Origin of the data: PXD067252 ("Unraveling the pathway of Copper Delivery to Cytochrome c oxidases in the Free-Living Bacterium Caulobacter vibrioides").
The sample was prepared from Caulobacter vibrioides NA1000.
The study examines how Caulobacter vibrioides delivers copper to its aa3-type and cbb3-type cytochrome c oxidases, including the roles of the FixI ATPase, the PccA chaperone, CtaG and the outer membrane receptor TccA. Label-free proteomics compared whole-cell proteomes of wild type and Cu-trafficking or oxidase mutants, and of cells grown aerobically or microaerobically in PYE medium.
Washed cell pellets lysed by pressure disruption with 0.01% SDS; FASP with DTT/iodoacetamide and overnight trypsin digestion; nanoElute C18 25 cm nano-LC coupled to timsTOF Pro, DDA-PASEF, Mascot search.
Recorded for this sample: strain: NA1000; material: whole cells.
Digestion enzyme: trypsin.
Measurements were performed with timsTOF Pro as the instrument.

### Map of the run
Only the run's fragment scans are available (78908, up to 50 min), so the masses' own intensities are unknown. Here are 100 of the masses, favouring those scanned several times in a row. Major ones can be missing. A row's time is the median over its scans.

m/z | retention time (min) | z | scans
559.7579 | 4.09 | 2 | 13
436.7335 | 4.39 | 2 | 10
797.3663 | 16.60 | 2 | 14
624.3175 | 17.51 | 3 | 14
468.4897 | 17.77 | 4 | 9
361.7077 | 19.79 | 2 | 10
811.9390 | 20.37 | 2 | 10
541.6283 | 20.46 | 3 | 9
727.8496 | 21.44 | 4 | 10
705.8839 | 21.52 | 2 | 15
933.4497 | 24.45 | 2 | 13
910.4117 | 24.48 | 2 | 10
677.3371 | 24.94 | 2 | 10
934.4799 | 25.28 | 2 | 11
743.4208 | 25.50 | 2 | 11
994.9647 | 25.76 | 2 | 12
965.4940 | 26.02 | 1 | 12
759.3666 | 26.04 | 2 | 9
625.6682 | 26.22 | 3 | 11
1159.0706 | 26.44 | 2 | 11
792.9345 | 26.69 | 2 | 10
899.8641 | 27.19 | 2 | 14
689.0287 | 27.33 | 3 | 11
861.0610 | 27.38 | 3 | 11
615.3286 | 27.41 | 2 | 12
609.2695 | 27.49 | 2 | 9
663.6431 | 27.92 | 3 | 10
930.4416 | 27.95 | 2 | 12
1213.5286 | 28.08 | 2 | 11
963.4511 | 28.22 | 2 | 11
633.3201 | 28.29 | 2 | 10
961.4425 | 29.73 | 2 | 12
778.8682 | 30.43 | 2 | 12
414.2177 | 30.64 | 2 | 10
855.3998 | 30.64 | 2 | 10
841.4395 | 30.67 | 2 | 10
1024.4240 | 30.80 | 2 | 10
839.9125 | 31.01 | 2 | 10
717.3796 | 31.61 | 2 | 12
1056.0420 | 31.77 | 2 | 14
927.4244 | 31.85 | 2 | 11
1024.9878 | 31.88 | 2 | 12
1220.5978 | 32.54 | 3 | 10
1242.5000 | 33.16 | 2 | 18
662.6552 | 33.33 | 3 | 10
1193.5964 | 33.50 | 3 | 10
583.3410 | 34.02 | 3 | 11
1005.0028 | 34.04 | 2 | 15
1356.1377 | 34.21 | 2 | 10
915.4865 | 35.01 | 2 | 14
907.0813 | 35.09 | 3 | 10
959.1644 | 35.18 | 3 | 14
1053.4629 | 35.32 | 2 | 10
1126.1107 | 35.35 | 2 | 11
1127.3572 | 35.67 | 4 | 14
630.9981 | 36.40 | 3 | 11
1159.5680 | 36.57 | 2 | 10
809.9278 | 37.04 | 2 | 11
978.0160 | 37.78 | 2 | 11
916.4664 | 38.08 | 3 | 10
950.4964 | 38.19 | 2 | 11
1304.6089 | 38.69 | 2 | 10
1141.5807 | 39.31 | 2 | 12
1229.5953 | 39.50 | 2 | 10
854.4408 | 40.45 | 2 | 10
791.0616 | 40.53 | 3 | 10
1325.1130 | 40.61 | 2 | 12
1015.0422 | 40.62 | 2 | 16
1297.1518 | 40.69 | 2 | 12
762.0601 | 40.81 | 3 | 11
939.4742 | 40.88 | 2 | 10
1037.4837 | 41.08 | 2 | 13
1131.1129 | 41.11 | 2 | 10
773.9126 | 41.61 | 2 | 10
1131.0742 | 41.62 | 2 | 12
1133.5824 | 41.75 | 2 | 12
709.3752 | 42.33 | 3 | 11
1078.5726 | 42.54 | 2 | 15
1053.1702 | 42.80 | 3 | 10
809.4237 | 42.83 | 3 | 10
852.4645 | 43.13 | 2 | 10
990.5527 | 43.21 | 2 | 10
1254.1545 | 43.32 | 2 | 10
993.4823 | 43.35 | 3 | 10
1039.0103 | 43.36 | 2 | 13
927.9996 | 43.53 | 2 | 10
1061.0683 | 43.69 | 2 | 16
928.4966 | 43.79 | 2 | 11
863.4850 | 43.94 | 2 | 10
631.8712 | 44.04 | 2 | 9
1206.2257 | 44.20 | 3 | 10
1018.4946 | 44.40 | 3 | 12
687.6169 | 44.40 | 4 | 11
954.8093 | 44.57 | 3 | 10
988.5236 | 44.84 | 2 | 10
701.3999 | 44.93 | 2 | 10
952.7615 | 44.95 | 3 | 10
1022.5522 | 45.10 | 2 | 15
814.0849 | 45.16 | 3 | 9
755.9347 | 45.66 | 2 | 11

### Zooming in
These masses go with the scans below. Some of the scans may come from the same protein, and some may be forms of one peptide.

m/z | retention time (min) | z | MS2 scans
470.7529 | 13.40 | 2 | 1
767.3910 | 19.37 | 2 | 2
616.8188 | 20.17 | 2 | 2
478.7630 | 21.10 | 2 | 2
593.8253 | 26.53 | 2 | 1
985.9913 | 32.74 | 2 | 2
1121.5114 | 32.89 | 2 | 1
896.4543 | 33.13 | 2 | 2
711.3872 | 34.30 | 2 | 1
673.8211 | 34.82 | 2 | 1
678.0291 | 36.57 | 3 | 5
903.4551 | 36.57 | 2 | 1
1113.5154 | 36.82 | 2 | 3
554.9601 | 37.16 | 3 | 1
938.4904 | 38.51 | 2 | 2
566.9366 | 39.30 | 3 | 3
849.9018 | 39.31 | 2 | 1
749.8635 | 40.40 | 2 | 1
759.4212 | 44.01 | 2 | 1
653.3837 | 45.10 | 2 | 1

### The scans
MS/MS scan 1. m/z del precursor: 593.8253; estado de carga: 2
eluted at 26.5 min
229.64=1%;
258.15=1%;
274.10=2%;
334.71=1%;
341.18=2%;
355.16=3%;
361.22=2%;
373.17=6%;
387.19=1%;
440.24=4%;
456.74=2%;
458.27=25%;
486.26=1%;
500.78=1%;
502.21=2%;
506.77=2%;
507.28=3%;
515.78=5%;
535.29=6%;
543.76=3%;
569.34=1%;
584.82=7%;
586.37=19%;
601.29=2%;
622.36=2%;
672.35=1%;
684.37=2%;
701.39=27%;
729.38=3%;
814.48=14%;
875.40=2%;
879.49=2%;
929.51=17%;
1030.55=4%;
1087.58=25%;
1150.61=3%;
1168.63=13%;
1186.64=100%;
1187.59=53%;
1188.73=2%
Annotation: none
Matches: unassigned

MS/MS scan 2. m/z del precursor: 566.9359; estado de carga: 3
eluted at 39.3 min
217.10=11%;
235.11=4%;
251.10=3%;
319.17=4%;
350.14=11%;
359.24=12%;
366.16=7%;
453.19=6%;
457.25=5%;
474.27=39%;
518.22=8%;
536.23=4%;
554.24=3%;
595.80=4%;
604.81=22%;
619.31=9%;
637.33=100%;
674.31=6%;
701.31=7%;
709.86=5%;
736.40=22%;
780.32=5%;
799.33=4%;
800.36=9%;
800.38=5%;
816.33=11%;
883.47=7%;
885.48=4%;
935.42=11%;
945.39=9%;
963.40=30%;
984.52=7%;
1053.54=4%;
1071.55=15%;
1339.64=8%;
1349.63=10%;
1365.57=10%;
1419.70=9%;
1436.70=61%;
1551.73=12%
Annotation: 235.11 a2, 319.17 y5²⁺, 350.14 int(YDA), 359.24 y3, 453.19 int(PMHS), 457.25 y4-NH3, 474.27 y4, 554.24 int(PMHST), 595.80 y10-H2O²⁺, 604.81 y10²⁺, 637.33 y5, 701.31 int(PMHSTF), 736.40 y6, 816.33 b7, 883.47 y7, 945.39 b8-H2O, 963.40 b8, 984.52 y8, 1053.54 y9-H2O, 1071.55 y9, 1339.64 y11, 1436.70 y12, 1551.73 y13
Matches: {"FDPMHSTFVYDAIR": "firm"}

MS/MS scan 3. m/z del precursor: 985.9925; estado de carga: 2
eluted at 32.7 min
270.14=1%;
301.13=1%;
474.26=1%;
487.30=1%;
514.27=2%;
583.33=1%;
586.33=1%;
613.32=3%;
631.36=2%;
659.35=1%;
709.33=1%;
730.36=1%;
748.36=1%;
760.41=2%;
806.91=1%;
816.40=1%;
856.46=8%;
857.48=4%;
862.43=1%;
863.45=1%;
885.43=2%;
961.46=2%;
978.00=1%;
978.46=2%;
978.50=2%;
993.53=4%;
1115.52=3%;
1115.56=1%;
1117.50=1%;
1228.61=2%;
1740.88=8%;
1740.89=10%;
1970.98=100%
Annotation: 487.30 y4, 613.32 b6, 631.36 y6, 856.46 y9, 862.43 y17-NH3²⁺, 978.46 b9, 993.53 y10, 1115.52 b10, 1740.88 y17, 1970.98 p
Matches: {"TEPATLMAYHPGAGSLAQR": "good"}

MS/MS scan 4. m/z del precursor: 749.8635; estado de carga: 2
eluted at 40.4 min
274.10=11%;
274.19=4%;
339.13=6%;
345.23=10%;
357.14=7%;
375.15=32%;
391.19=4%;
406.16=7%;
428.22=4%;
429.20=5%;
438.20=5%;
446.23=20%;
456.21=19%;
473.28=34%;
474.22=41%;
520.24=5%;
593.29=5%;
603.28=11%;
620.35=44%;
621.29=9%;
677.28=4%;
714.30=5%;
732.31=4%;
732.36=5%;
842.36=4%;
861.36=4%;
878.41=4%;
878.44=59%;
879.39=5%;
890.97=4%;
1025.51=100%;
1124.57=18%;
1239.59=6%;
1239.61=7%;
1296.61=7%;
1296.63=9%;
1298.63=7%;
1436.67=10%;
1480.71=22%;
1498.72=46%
Annotation: 274.10 int(TGD), 274.19 y2, 345.23 y3, 357.14 b4-H2O, 375.15 b4, 406.16 int(FEE), 446.23 a5, 456.21 b5-H2O, 473.28 y5, 474.22 b5, 593.29 a6, 603.28 b6-H2O, 620.35 y6, 621.29 b6, 861.36 b8-H2O, 878.44 y8, 1025.51 y9, 1124.57 y10, 1239.61 y11, 1296.63 y12, 1498.72 p
Matches: {"TTGDVFEEFGAAVR": "firm"}

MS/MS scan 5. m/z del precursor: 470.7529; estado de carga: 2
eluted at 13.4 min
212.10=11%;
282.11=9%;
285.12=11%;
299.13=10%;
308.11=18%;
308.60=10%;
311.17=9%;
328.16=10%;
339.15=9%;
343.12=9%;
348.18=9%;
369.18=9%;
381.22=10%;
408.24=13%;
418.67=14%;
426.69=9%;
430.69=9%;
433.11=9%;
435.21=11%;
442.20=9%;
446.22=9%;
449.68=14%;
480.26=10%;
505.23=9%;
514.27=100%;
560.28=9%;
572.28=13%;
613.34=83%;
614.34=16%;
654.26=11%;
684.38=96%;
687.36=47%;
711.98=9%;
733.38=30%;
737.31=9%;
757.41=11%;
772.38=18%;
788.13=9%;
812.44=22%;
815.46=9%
Annotation: 212.10 int(PN), 328.16 b5, 514.27 y5, 613.34 y6, 684.38 y7, 812.44 y9
Matches: {"AGGAAVAPNGR": "good"}

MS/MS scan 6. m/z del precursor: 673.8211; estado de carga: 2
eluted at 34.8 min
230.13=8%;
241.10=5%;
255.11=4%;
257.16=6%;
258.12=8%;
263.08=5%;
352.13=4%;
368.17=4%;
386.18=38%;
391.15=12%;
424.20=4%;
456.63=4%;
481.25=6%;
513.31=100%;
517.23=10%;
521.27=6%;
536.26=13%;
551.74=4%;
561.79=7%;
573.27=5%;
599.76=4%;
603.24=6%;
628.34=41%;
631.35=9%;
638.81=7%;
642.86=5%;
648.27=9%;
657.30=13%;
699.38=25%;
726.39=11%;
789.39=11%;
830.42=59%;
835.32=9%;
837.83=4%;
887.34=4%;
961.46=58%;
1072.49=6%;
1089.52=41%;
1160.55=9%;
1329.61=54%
Annotation: 230.13 a2, 258.12 b2, 368.17 b3-H2O, 386.18 b3, 391.15 int(QMM), 513.31 y5, 517.23 b4, 536.26 y10-H2O²⁺, 628.34 y6, 648.27 b5, 699.38 y7, 830.42 y8, 961.46 y9, 1072.49 y10-NH3, 1089.52 y10, 1160.55 y11
Matches: {"WAQMMADPVAAR": "firm"}

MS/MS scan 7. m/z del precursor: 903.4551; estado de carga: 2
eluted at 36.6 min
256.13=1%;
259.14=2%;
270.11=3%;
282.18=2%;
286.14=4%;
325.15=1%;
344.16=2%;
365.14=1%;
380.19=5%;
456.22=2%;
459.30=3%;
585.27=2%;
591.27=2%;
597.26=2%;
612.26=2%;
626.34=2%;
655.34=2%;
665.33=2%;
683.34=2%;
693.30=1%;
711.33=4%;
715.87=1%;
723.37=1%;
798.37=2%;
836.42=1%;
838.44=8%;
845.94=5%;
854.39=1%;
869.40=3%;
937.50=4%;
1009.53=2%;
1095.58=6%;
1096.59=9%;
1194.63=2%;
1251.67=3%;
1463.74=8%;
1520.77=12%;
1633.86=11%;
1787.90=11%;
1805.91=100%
Annotation: 286.14 b3, 325.15 b4-H2O, 459.30 y4, 612.26 b7, 626.34 y12²⁺, 683.34 a8, 711.33 b8, 723.37 y14-H2O²⁺, 798.37 b9, 838.44 y7, 845.94 y17²⁺, 869.40 b10, 937.50 y8, 1095.58 y10, 1194.63 y11, 1251.67 y12, 1463.74 y14, 1520.77 y15, 1633.86 y16, 1805.91 p
Matches: {"DGLGPDGVSAVSYEVGKR": "firm"}

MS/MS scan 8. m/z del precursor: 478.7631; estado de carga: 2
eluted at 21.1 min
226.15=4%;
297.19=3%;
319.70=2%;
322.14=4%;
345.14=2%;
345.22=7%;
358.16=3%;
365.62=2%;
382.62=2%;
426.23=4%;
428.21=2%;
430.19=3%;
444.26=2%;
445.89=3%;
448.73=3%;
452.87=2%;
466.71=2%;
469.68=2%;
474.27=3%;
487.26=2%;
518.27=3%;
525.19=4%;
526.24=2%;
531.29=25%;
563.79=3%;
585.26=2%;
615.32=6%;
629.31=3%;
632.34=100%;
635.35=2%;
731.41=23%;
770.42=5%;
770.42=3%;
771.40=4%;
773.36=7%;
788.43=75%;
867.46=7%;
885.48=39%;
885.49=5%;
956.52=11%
Annotation: 345.14 int(TGEG), 345.22 y3, 426.23 b5, 474.27 y4, 531.29 y5, 632.34 y6, 731.41 y7, 770.42 y8-H2O, 771.40 y8-NH3, 788.43 y8, 867.46 y9-H2O, 885.48 y9, 956.52 p
Matches: {"APGVTGEGLR": "firm"}

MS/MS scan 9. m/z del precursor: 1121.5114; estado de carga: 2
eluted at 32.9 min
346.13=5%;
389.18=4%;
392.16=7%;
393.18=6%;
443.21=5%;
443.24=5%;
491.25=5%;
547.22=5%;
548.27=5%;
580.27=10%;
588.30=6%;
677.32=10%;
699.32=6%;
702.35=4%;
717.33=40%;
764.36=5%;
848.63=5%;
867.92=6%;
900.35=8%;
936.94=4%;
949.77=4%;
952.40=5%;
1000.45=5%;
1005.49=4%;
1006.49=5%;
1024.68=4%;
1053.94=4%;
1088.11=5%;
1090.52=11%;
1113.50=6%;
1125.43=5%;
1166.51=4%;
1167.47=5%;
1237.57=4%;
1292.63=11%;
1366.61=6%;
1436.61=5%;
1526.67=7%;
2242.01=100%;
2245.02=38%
Annotation: 392.16 y3, 443.21 b4, 491.25 y4, 677.32 b6, 699.32 y6-H2O, 717.33 y6, 1000.45 y18²⁺, 1005.49 b9, 1006.49 b9 isotope, 1166.51 y10, 2242.01 p
Matches: {"LEEAYALSQATNSM[+15.9949]PEVC[+57.0215]GR": "good"}

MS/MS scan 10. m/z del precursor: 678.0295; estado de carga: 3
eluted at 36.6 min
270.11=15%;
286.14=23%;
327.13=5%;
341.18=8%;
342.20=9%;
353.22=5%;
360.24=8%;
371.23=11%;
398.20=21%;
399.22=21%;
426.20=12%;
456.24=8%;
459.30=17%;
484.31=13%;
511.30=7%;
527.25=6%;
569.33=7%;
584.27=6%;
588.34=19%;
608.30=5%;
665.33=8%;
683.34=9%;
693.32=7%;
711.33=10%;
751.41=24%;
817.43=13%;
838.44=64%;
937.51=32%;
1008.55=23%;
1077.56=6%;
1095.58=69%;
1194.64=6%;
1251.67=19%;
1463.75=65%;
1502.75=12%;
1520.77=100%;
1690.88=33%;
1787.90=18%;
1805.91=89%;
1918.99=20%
Relative to scan 7, this peptide measures about 226.17 Da heavier. Shared peaks include scan 7's y4, y12, y14 and y15. Shifted by that mass: scan 7's b7 to 838.44 (b9 here), b8 to 937.51 (b10 here), b10 to 1095.58 (b12 here).
Annotation: 270.11 int(GPD), 286.14 int(IDG), 327.13 int(GPDG), 342.20 b3, 360.24 y3, 371.23 a4, 399.22 b4, 459.30 y4, 527.25 int(PDGVSA), 569.33 b6, 588.34 y5, 751.41 y6, 817.43 y16²⁺, 838.44 b9, 937.51 b10, 1008.55 y9, 1077.56 b12-H2O, 1095.58 b12, 1194.64 b13, 1251.67 y12, 1463.75 y14, 1502.75 y15-H2O, 1520.77 y15, 1690.88 y17, 1787.90 y18-H2O, 1805.91 y18, 1918.99 y19
Matches: {"IIDGLGPDGVSAVSYEVGKR": "firm"}

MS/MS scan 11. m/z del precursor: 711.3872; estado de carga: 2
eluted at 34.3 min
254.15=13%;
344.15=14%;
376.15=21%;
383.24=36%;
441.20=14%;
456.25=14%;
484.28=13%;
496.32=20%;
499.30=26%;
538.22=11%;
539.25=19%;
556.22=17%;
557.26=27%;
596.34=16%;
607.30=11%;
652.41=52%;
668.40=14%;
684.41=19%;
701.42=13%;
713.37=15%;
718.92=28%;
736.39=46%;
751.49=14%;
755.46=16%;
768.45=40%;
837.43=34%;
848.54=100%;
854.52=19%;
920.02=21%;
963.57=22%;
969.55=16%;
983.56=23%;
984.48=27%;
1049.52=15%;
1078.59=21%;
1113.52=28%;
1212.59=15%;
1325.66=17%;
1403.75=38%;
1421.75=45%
Annotation: 254.15 int(PVG), 344.15 int(LDD), 383.24 y3, 441.20 b4-H2O, 496.32 y4, 556.22 b5-H2O, 596.34 y11²⁺, 652.41 y6, 751.49 y7, 848.54 y8, 963.57 y9, 1078.59 y10
Matches: {"ETLDDPVGVIHVK": "firm"}

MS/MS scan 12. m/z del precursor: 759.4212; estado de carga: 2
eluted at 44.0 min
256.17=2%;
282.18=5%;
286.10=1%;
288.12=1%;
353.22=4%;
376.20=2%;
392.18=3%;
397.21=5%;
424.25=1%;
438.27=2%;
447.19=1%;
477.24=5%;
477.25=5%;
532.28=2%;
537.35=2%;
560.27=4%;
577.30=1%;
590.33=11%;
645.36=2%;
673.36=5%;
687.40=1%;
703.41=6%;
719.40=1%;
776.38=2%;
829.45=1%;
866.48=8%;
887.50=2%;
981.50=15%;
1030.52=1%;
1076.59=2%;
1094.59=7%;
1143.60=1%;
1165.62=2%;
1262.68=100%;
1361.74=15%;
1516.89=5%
Annotation: 256.17 b3, 282.18 int(PAL), 353.22 b4, 376.20 y3, 392.18 int(LDY), 397.21 int(PALD), 424.25 b5, 560.27 int(PALDY), 590.33 y5, 673.36 int(PALDYL), 703.41 y6, 866.48 y7, 981.50 y8, 1094.59 y9, 1165.62 y10, 1262.68 y11, 1361.74 y12
Matches: {"GVVPALDYLITSNR": "firm"}

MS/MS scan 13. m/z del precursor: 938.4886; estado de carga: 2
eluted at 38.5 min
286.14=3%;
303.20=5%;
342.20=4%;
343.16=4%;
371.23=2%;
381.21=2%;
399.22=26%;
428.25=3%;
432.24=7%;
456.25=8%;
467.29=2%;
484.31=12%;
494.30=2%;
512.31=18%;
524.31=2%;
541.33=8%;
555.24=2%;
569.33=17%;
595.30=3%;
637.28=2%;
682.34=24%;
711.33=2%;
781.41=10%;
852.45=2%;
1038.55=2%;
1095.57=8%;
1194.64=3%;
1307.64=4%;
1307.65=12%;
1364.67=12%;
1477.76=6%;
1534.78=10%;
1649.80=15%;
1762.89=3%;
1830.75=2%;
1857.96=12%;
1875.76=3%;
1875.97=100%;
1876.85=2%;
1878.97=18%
Compared with scan 10, the neutral mass is about 156.10 Da lighter. The peaks in common include scan 10's b3, b4, b6, b12 and b13. Shifted by that mass: that scan's b10 to 781.41 (b8 here), y4 to 303.20 (y3 here), y5 to 432.24 (y4 here), y6 to 595.30 (y5 here), y9 to 852.45 (y8 here).
Annotation: 286.14 int(IDG), 303.20 y3, 342.20 b3, 343.16 int(DGLG), 371.23 a4, 381.21 b4-H2O, 399.22 b4, 432.24 y4, 484.31 a5, 494.30 b5-H2O, 512.31 b5, 541.33 a6, 569.33 b6, 595.30 y5, 682.34 y6, 781.41 b8, 852.45 y8, 1038.55 y10, 1095.57 b12, 1194.64 b13, 1307.65 y13, 1364.67 y14, 1477.76 y15, 1534.78 y16, 1649.80 y17, 1762.89 y18, 1875.97 p
Matches: {"IIDGLGPDGVSAVSYEVGK": "firm"}

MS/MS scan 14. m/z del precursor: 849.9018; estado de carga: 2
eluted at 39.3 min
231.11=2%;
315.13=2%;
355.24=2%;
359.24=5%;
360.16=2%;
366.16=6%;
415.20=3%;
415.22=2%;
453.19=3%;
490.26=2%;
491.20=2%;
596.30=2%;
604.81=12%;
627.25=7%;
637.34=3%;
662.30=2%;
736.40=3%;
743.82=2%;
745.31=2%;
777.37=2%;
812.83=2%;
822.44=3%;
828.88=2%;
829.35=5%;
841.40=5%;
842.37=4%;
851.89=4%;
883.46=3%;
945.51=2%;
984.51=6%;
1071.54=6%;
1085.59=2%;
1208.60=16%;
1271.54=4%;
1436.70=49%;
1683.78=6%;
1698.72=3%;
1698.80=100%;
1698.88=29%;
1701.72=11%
Same neutral mass as scan 2, in a different charge state and at about the same time. Shared peaks include that scan's y3, y5, y6, y7, y8, y9, y10²⁺ and y12.
Annotation: 359.24 y3, 360.16 b3, 366.16 int(PMH), 453.19 int(PMHS), 491.20 b4, 604.81 y10²⁺, 637.34 y5, 736.40 y6, 841.40 p-NH3²⁺, 883.46 y7, 984.51 y8, 1071.54 y9, 1208.60 y10, 1436.70 y12, 1698.80 p
Matches: {"FDPMHSTFVYDAIR": "firm"}

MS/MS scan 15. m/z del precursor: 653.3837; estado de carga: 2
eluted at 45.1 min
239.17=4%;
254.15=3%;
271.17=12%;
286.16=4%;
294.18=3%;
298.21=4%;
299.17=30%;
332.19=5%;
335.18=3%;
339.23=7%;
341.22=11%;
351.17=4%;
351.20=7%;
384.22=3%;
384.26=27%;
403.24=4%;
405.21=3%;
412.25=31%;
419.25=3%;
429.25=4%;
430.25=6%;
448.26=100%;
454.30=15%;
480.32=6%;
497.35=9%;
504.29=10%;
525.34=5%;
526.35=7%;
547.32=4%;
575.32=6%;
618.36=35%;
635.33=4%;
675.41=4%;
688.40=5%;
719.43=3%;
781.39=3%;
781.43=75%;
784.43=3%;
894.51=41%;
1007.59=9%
Annotation: 271.17 a4, 294.18 y2, 299.17 b4, 341.22 int(GGLL), 351.20 y3, 384.26 a5, 412.25 b5, 430.25 y4-H2O, 448.26 y4, 497.35 a6, 525.34 b6, 618.36 y6, 688.40 b7, 781.43 y7, 894.51 y8, 1007.59 y9
Matches: {"AGGLLIYGIPGFK": "firm"}

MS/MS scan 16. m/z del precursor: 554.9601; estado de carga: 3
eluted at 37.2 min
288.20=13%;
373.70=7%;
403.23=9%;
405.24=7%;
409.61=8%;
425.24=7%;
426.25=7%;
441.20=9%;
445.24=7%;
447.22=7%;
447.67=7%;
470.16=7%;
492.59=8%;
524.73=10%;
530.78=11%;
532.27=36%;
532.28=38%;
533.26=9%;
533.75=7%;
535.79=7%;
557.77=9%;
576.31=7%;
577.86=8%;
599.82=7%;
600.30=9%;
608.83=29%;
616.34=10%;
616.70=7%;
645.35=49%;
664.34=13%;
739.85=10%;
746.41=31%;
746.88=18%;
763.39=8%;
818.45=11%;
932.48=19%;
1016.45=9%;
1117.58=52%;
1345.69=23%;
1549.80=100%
Annotation: 288.20 y2, 373.70 y6²⁺, 403.23 y3, 447.22 b4, 530.78 y9²⁺, 532.27 y4, 599.82 y11-H2O²⁺, 608.83 y11²⁺, 645.35 y5, 664.34 y12-H2O²⁺, 746.41 y6, 746.88 y13²⁺, 932.48 y8, 1117.58 y10, 1345.69 y12, 1549.80 y14
Matches: {"LGFEVGKDATLEDLR": "firm"}

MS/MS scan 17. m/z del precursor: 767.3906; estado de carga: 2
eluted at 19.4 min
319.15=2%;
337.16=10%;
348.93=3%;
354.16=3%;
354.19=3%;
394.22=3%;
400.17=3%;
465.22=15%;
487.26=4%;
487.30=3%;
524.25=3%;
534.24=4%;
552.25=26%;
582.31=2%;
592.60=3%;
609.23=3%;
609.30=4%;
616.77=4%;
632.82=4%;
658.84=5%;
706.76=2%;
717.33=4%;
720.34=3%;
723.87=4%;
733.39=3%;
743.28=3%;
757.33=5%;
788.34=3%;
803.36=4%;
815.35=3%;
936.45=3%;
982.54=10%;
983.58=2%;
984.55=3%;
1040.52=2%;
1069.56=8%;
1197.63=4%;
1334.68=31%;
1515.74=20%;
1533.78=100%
Annotation: 319.15 b3-H2O, 337.16 b3, 465.22 b4, 487.30 y4, 524.25 b10²⁺, 534.24 b5-H2O, 552.25 b5, 658.84 y12-H2O²⁺, 720.34 b7, 982.54 y9, 1069.56 y10, 1197.63 y11, 1334.68 y12, 1533.78 p
Matches: {"AQHQSPATPEQLAR": "good"}

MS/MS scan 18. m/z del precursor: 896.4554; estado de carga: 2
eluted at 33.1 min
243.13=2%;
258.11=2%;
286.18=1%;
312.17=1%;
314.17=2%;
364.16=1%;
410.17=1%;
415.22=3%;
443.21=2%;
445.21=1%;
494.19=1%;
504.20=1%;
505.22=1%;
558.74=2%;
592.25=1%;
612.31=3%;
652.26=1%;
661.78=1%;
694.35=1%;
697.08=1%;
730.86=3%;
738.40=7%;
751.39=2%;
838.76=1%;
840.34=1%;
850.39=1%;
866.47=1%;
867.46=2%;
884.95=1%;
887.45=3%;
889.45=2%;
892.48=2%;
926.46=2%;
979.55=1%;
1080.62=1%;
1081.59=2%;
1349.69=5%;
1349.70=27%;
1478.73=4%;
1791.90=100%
Annotation: 286.18 a3, 312.17 y2, 314.17 b3, 415.22 a4, 443.21 b4, 730.86 y13-H2O²⁺, 738.40 y6, 866.47 y7, 887.45 p-H2O²⁺, 926.46 b9, 979.55 y8, 1349.69 y12, 1478.73 y13, 1791.90 p
Matches: {"AELEPGDTLQAIQNHR": "good"}

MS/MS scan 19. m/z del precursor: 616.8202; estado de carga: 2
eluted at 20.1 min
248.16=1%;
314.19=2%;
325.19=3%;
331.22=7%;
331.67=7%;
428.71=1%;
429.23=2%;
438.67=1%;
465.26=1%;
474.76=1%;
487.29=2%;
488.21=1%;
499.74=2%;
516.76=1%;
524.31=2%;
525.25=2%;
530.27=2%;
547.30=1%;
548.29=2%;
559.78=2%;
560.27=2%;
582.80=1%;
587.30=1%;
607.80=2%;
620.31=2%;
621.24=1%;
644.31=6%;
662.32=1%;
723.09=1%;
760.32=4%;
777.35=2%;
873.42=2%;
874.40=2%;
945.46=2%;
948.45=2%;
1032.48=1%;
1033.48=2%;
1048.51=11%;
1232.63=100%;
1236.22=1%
Annotation: 314.19 y2-NH3, 325.19 b4-H2O, 331.22 y2, 331.67 y5²⁺, 429.23 y3-NH3, 530.27 y4-NH3, 547.30 y4, 644.31 y5-H2O, 760.32 y6-NH3, 777.35 y6, 1048.51 y9, 1232.63 p
Matches: {"AISALDDTDRR": "good"}

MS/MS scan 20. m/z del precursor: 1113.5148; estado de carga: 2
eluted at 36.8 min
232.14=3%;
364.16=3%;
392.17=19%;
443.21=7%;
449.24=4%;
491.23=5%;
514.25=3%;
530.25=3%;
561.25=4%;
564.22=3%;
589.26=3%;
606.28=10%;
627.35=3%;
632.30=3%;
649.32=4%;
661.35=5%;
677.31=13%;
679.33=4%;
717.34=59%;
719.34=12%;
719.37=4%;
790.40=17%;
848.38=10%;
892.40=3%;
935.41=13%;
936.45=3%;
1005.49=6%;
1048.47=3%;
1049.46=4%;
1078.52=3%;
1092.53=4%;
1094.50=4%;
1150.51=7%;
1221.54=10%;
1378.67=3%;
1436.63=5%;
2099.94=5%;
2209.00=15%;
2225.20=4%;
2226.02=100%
Against scan 9, this peptide measures about 15.99 Da lighter. The peaks in common include scan 9's b4, b6, b9, y3 and y6. Moved by the same mass: scan 9's y10 to 1150.51.
Annotation: 232.14 y2, 392.17 y3, 443.21 b4, 491.23 y4, 606.28 b5, 649.32 a6, 677.31 b6, 717.34 y6, 790.40 b7, 848.38 y7, 892.40 y16²⁺, 935.41 y8, 1005.49 b9, 1048.47 y19-NH3²⁺, 1049.46 y9, 1150.51 y10, 1221.54 y11, 1378.67 b13, 1436.63 y13, 2226.02 p
Matches: {"LEEAYALSQATNSMPEVC[+57.0215]GR": "firm"}

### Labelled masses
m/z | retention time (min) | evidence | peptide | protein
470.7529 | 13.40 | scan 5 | AGGAAVAPNGR | CCNA_01273
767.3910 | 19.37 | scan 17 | AQHQSPATPEQLAR | SMc04008-like domain-containing protein (A0A0H3C8A5)
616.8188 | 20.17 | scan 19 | AISALDDTDRR | putR
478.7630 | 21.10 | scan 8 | APGVTGEGLR | ARO8 family aminotransferase/HTH DNA-binding protein (A0A0H3CE95)
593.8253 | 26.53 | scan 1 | unknown | -
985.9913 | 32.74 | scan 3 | TEPATLMAYHPGAGSLAQR | ARO8 family aminotransferase/HTH DNA-binding protein (A0A0H3CE95)
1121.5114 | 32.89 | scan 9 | LEEAYALSQATNSM[+15.9949]PEVC[+57.0215]GR | gltD
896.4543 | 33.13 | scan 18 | AELEPGDTLQAIQNHR | Conserved hypothetical cytosolic protein (A0A0H3C5N5)
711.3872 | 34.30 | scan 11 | ETLDDPVGVIHVK | corC
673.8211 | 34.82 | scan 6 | WAQMMADPVAAR | Ribosomal-protein-alanine acetyltransferase (A0A0H3C6J1)
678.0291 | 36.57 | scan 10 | IIDGLGPDGVSAVSYEVGKR | nuoL
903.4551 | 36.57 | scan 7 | DGLGPDGVSAVSYEVGKR | nuoL
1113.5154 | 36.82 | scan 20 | LEEAYALSQATNSMPEVC[+57.0215]GR | gltD
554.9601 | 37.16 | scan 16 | LGFEVGKDATLEDLR | gltD
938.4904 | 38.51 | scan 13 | IIDGLGPDGVSAVSYEVGK | nuoL
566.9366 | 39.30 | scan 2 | FDPMHSTFVYDAIR | DUF2272 domain-containing protein (A0A0H3CA37)
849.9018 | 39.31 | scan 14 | FDPMHSTFVYDAIR | DUF2272 domain-containing protein (A0A0H3CA37)
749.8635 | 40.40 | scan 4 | TTGDVFEEFGAAVR | putR
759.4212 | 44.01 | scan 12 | GVVPALDYLITSNR | gltD
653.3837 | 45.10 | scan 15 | AGGLLIYGIPGFK | gltD

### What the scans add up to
- Scans 3 and 8: 2 peptides of ARO8 family aminotransferase/HTH DNA-binding protein (CCNA_03215, A0A0H3CE95). These scans cover residues 153-171 and 437-446 of its 471 residues.
- Scans 4 and 19: 2 peptides of Leucine-responsive regulatory family protein PutR (putR, A0A0H3C6G2). These scans cover residues 2-12 and 79-92 of its 155 residues.
- Scans 7, 10 and 13: 3 peptides of NADH-quinone oxidoreductase chain L (nuoL, A0A0H3C8S0). These scans cover residues 635-654 of its 686 residues.
- Scans 9, 12, 15, 16 and 20: 4 peptides of Glutamate synthase (NADPH) small chain GltD (gltD, A0A0H3CCY2). These scans cover residues 77-96, 182-194, 216-230 and 257-270 of its 481 residues.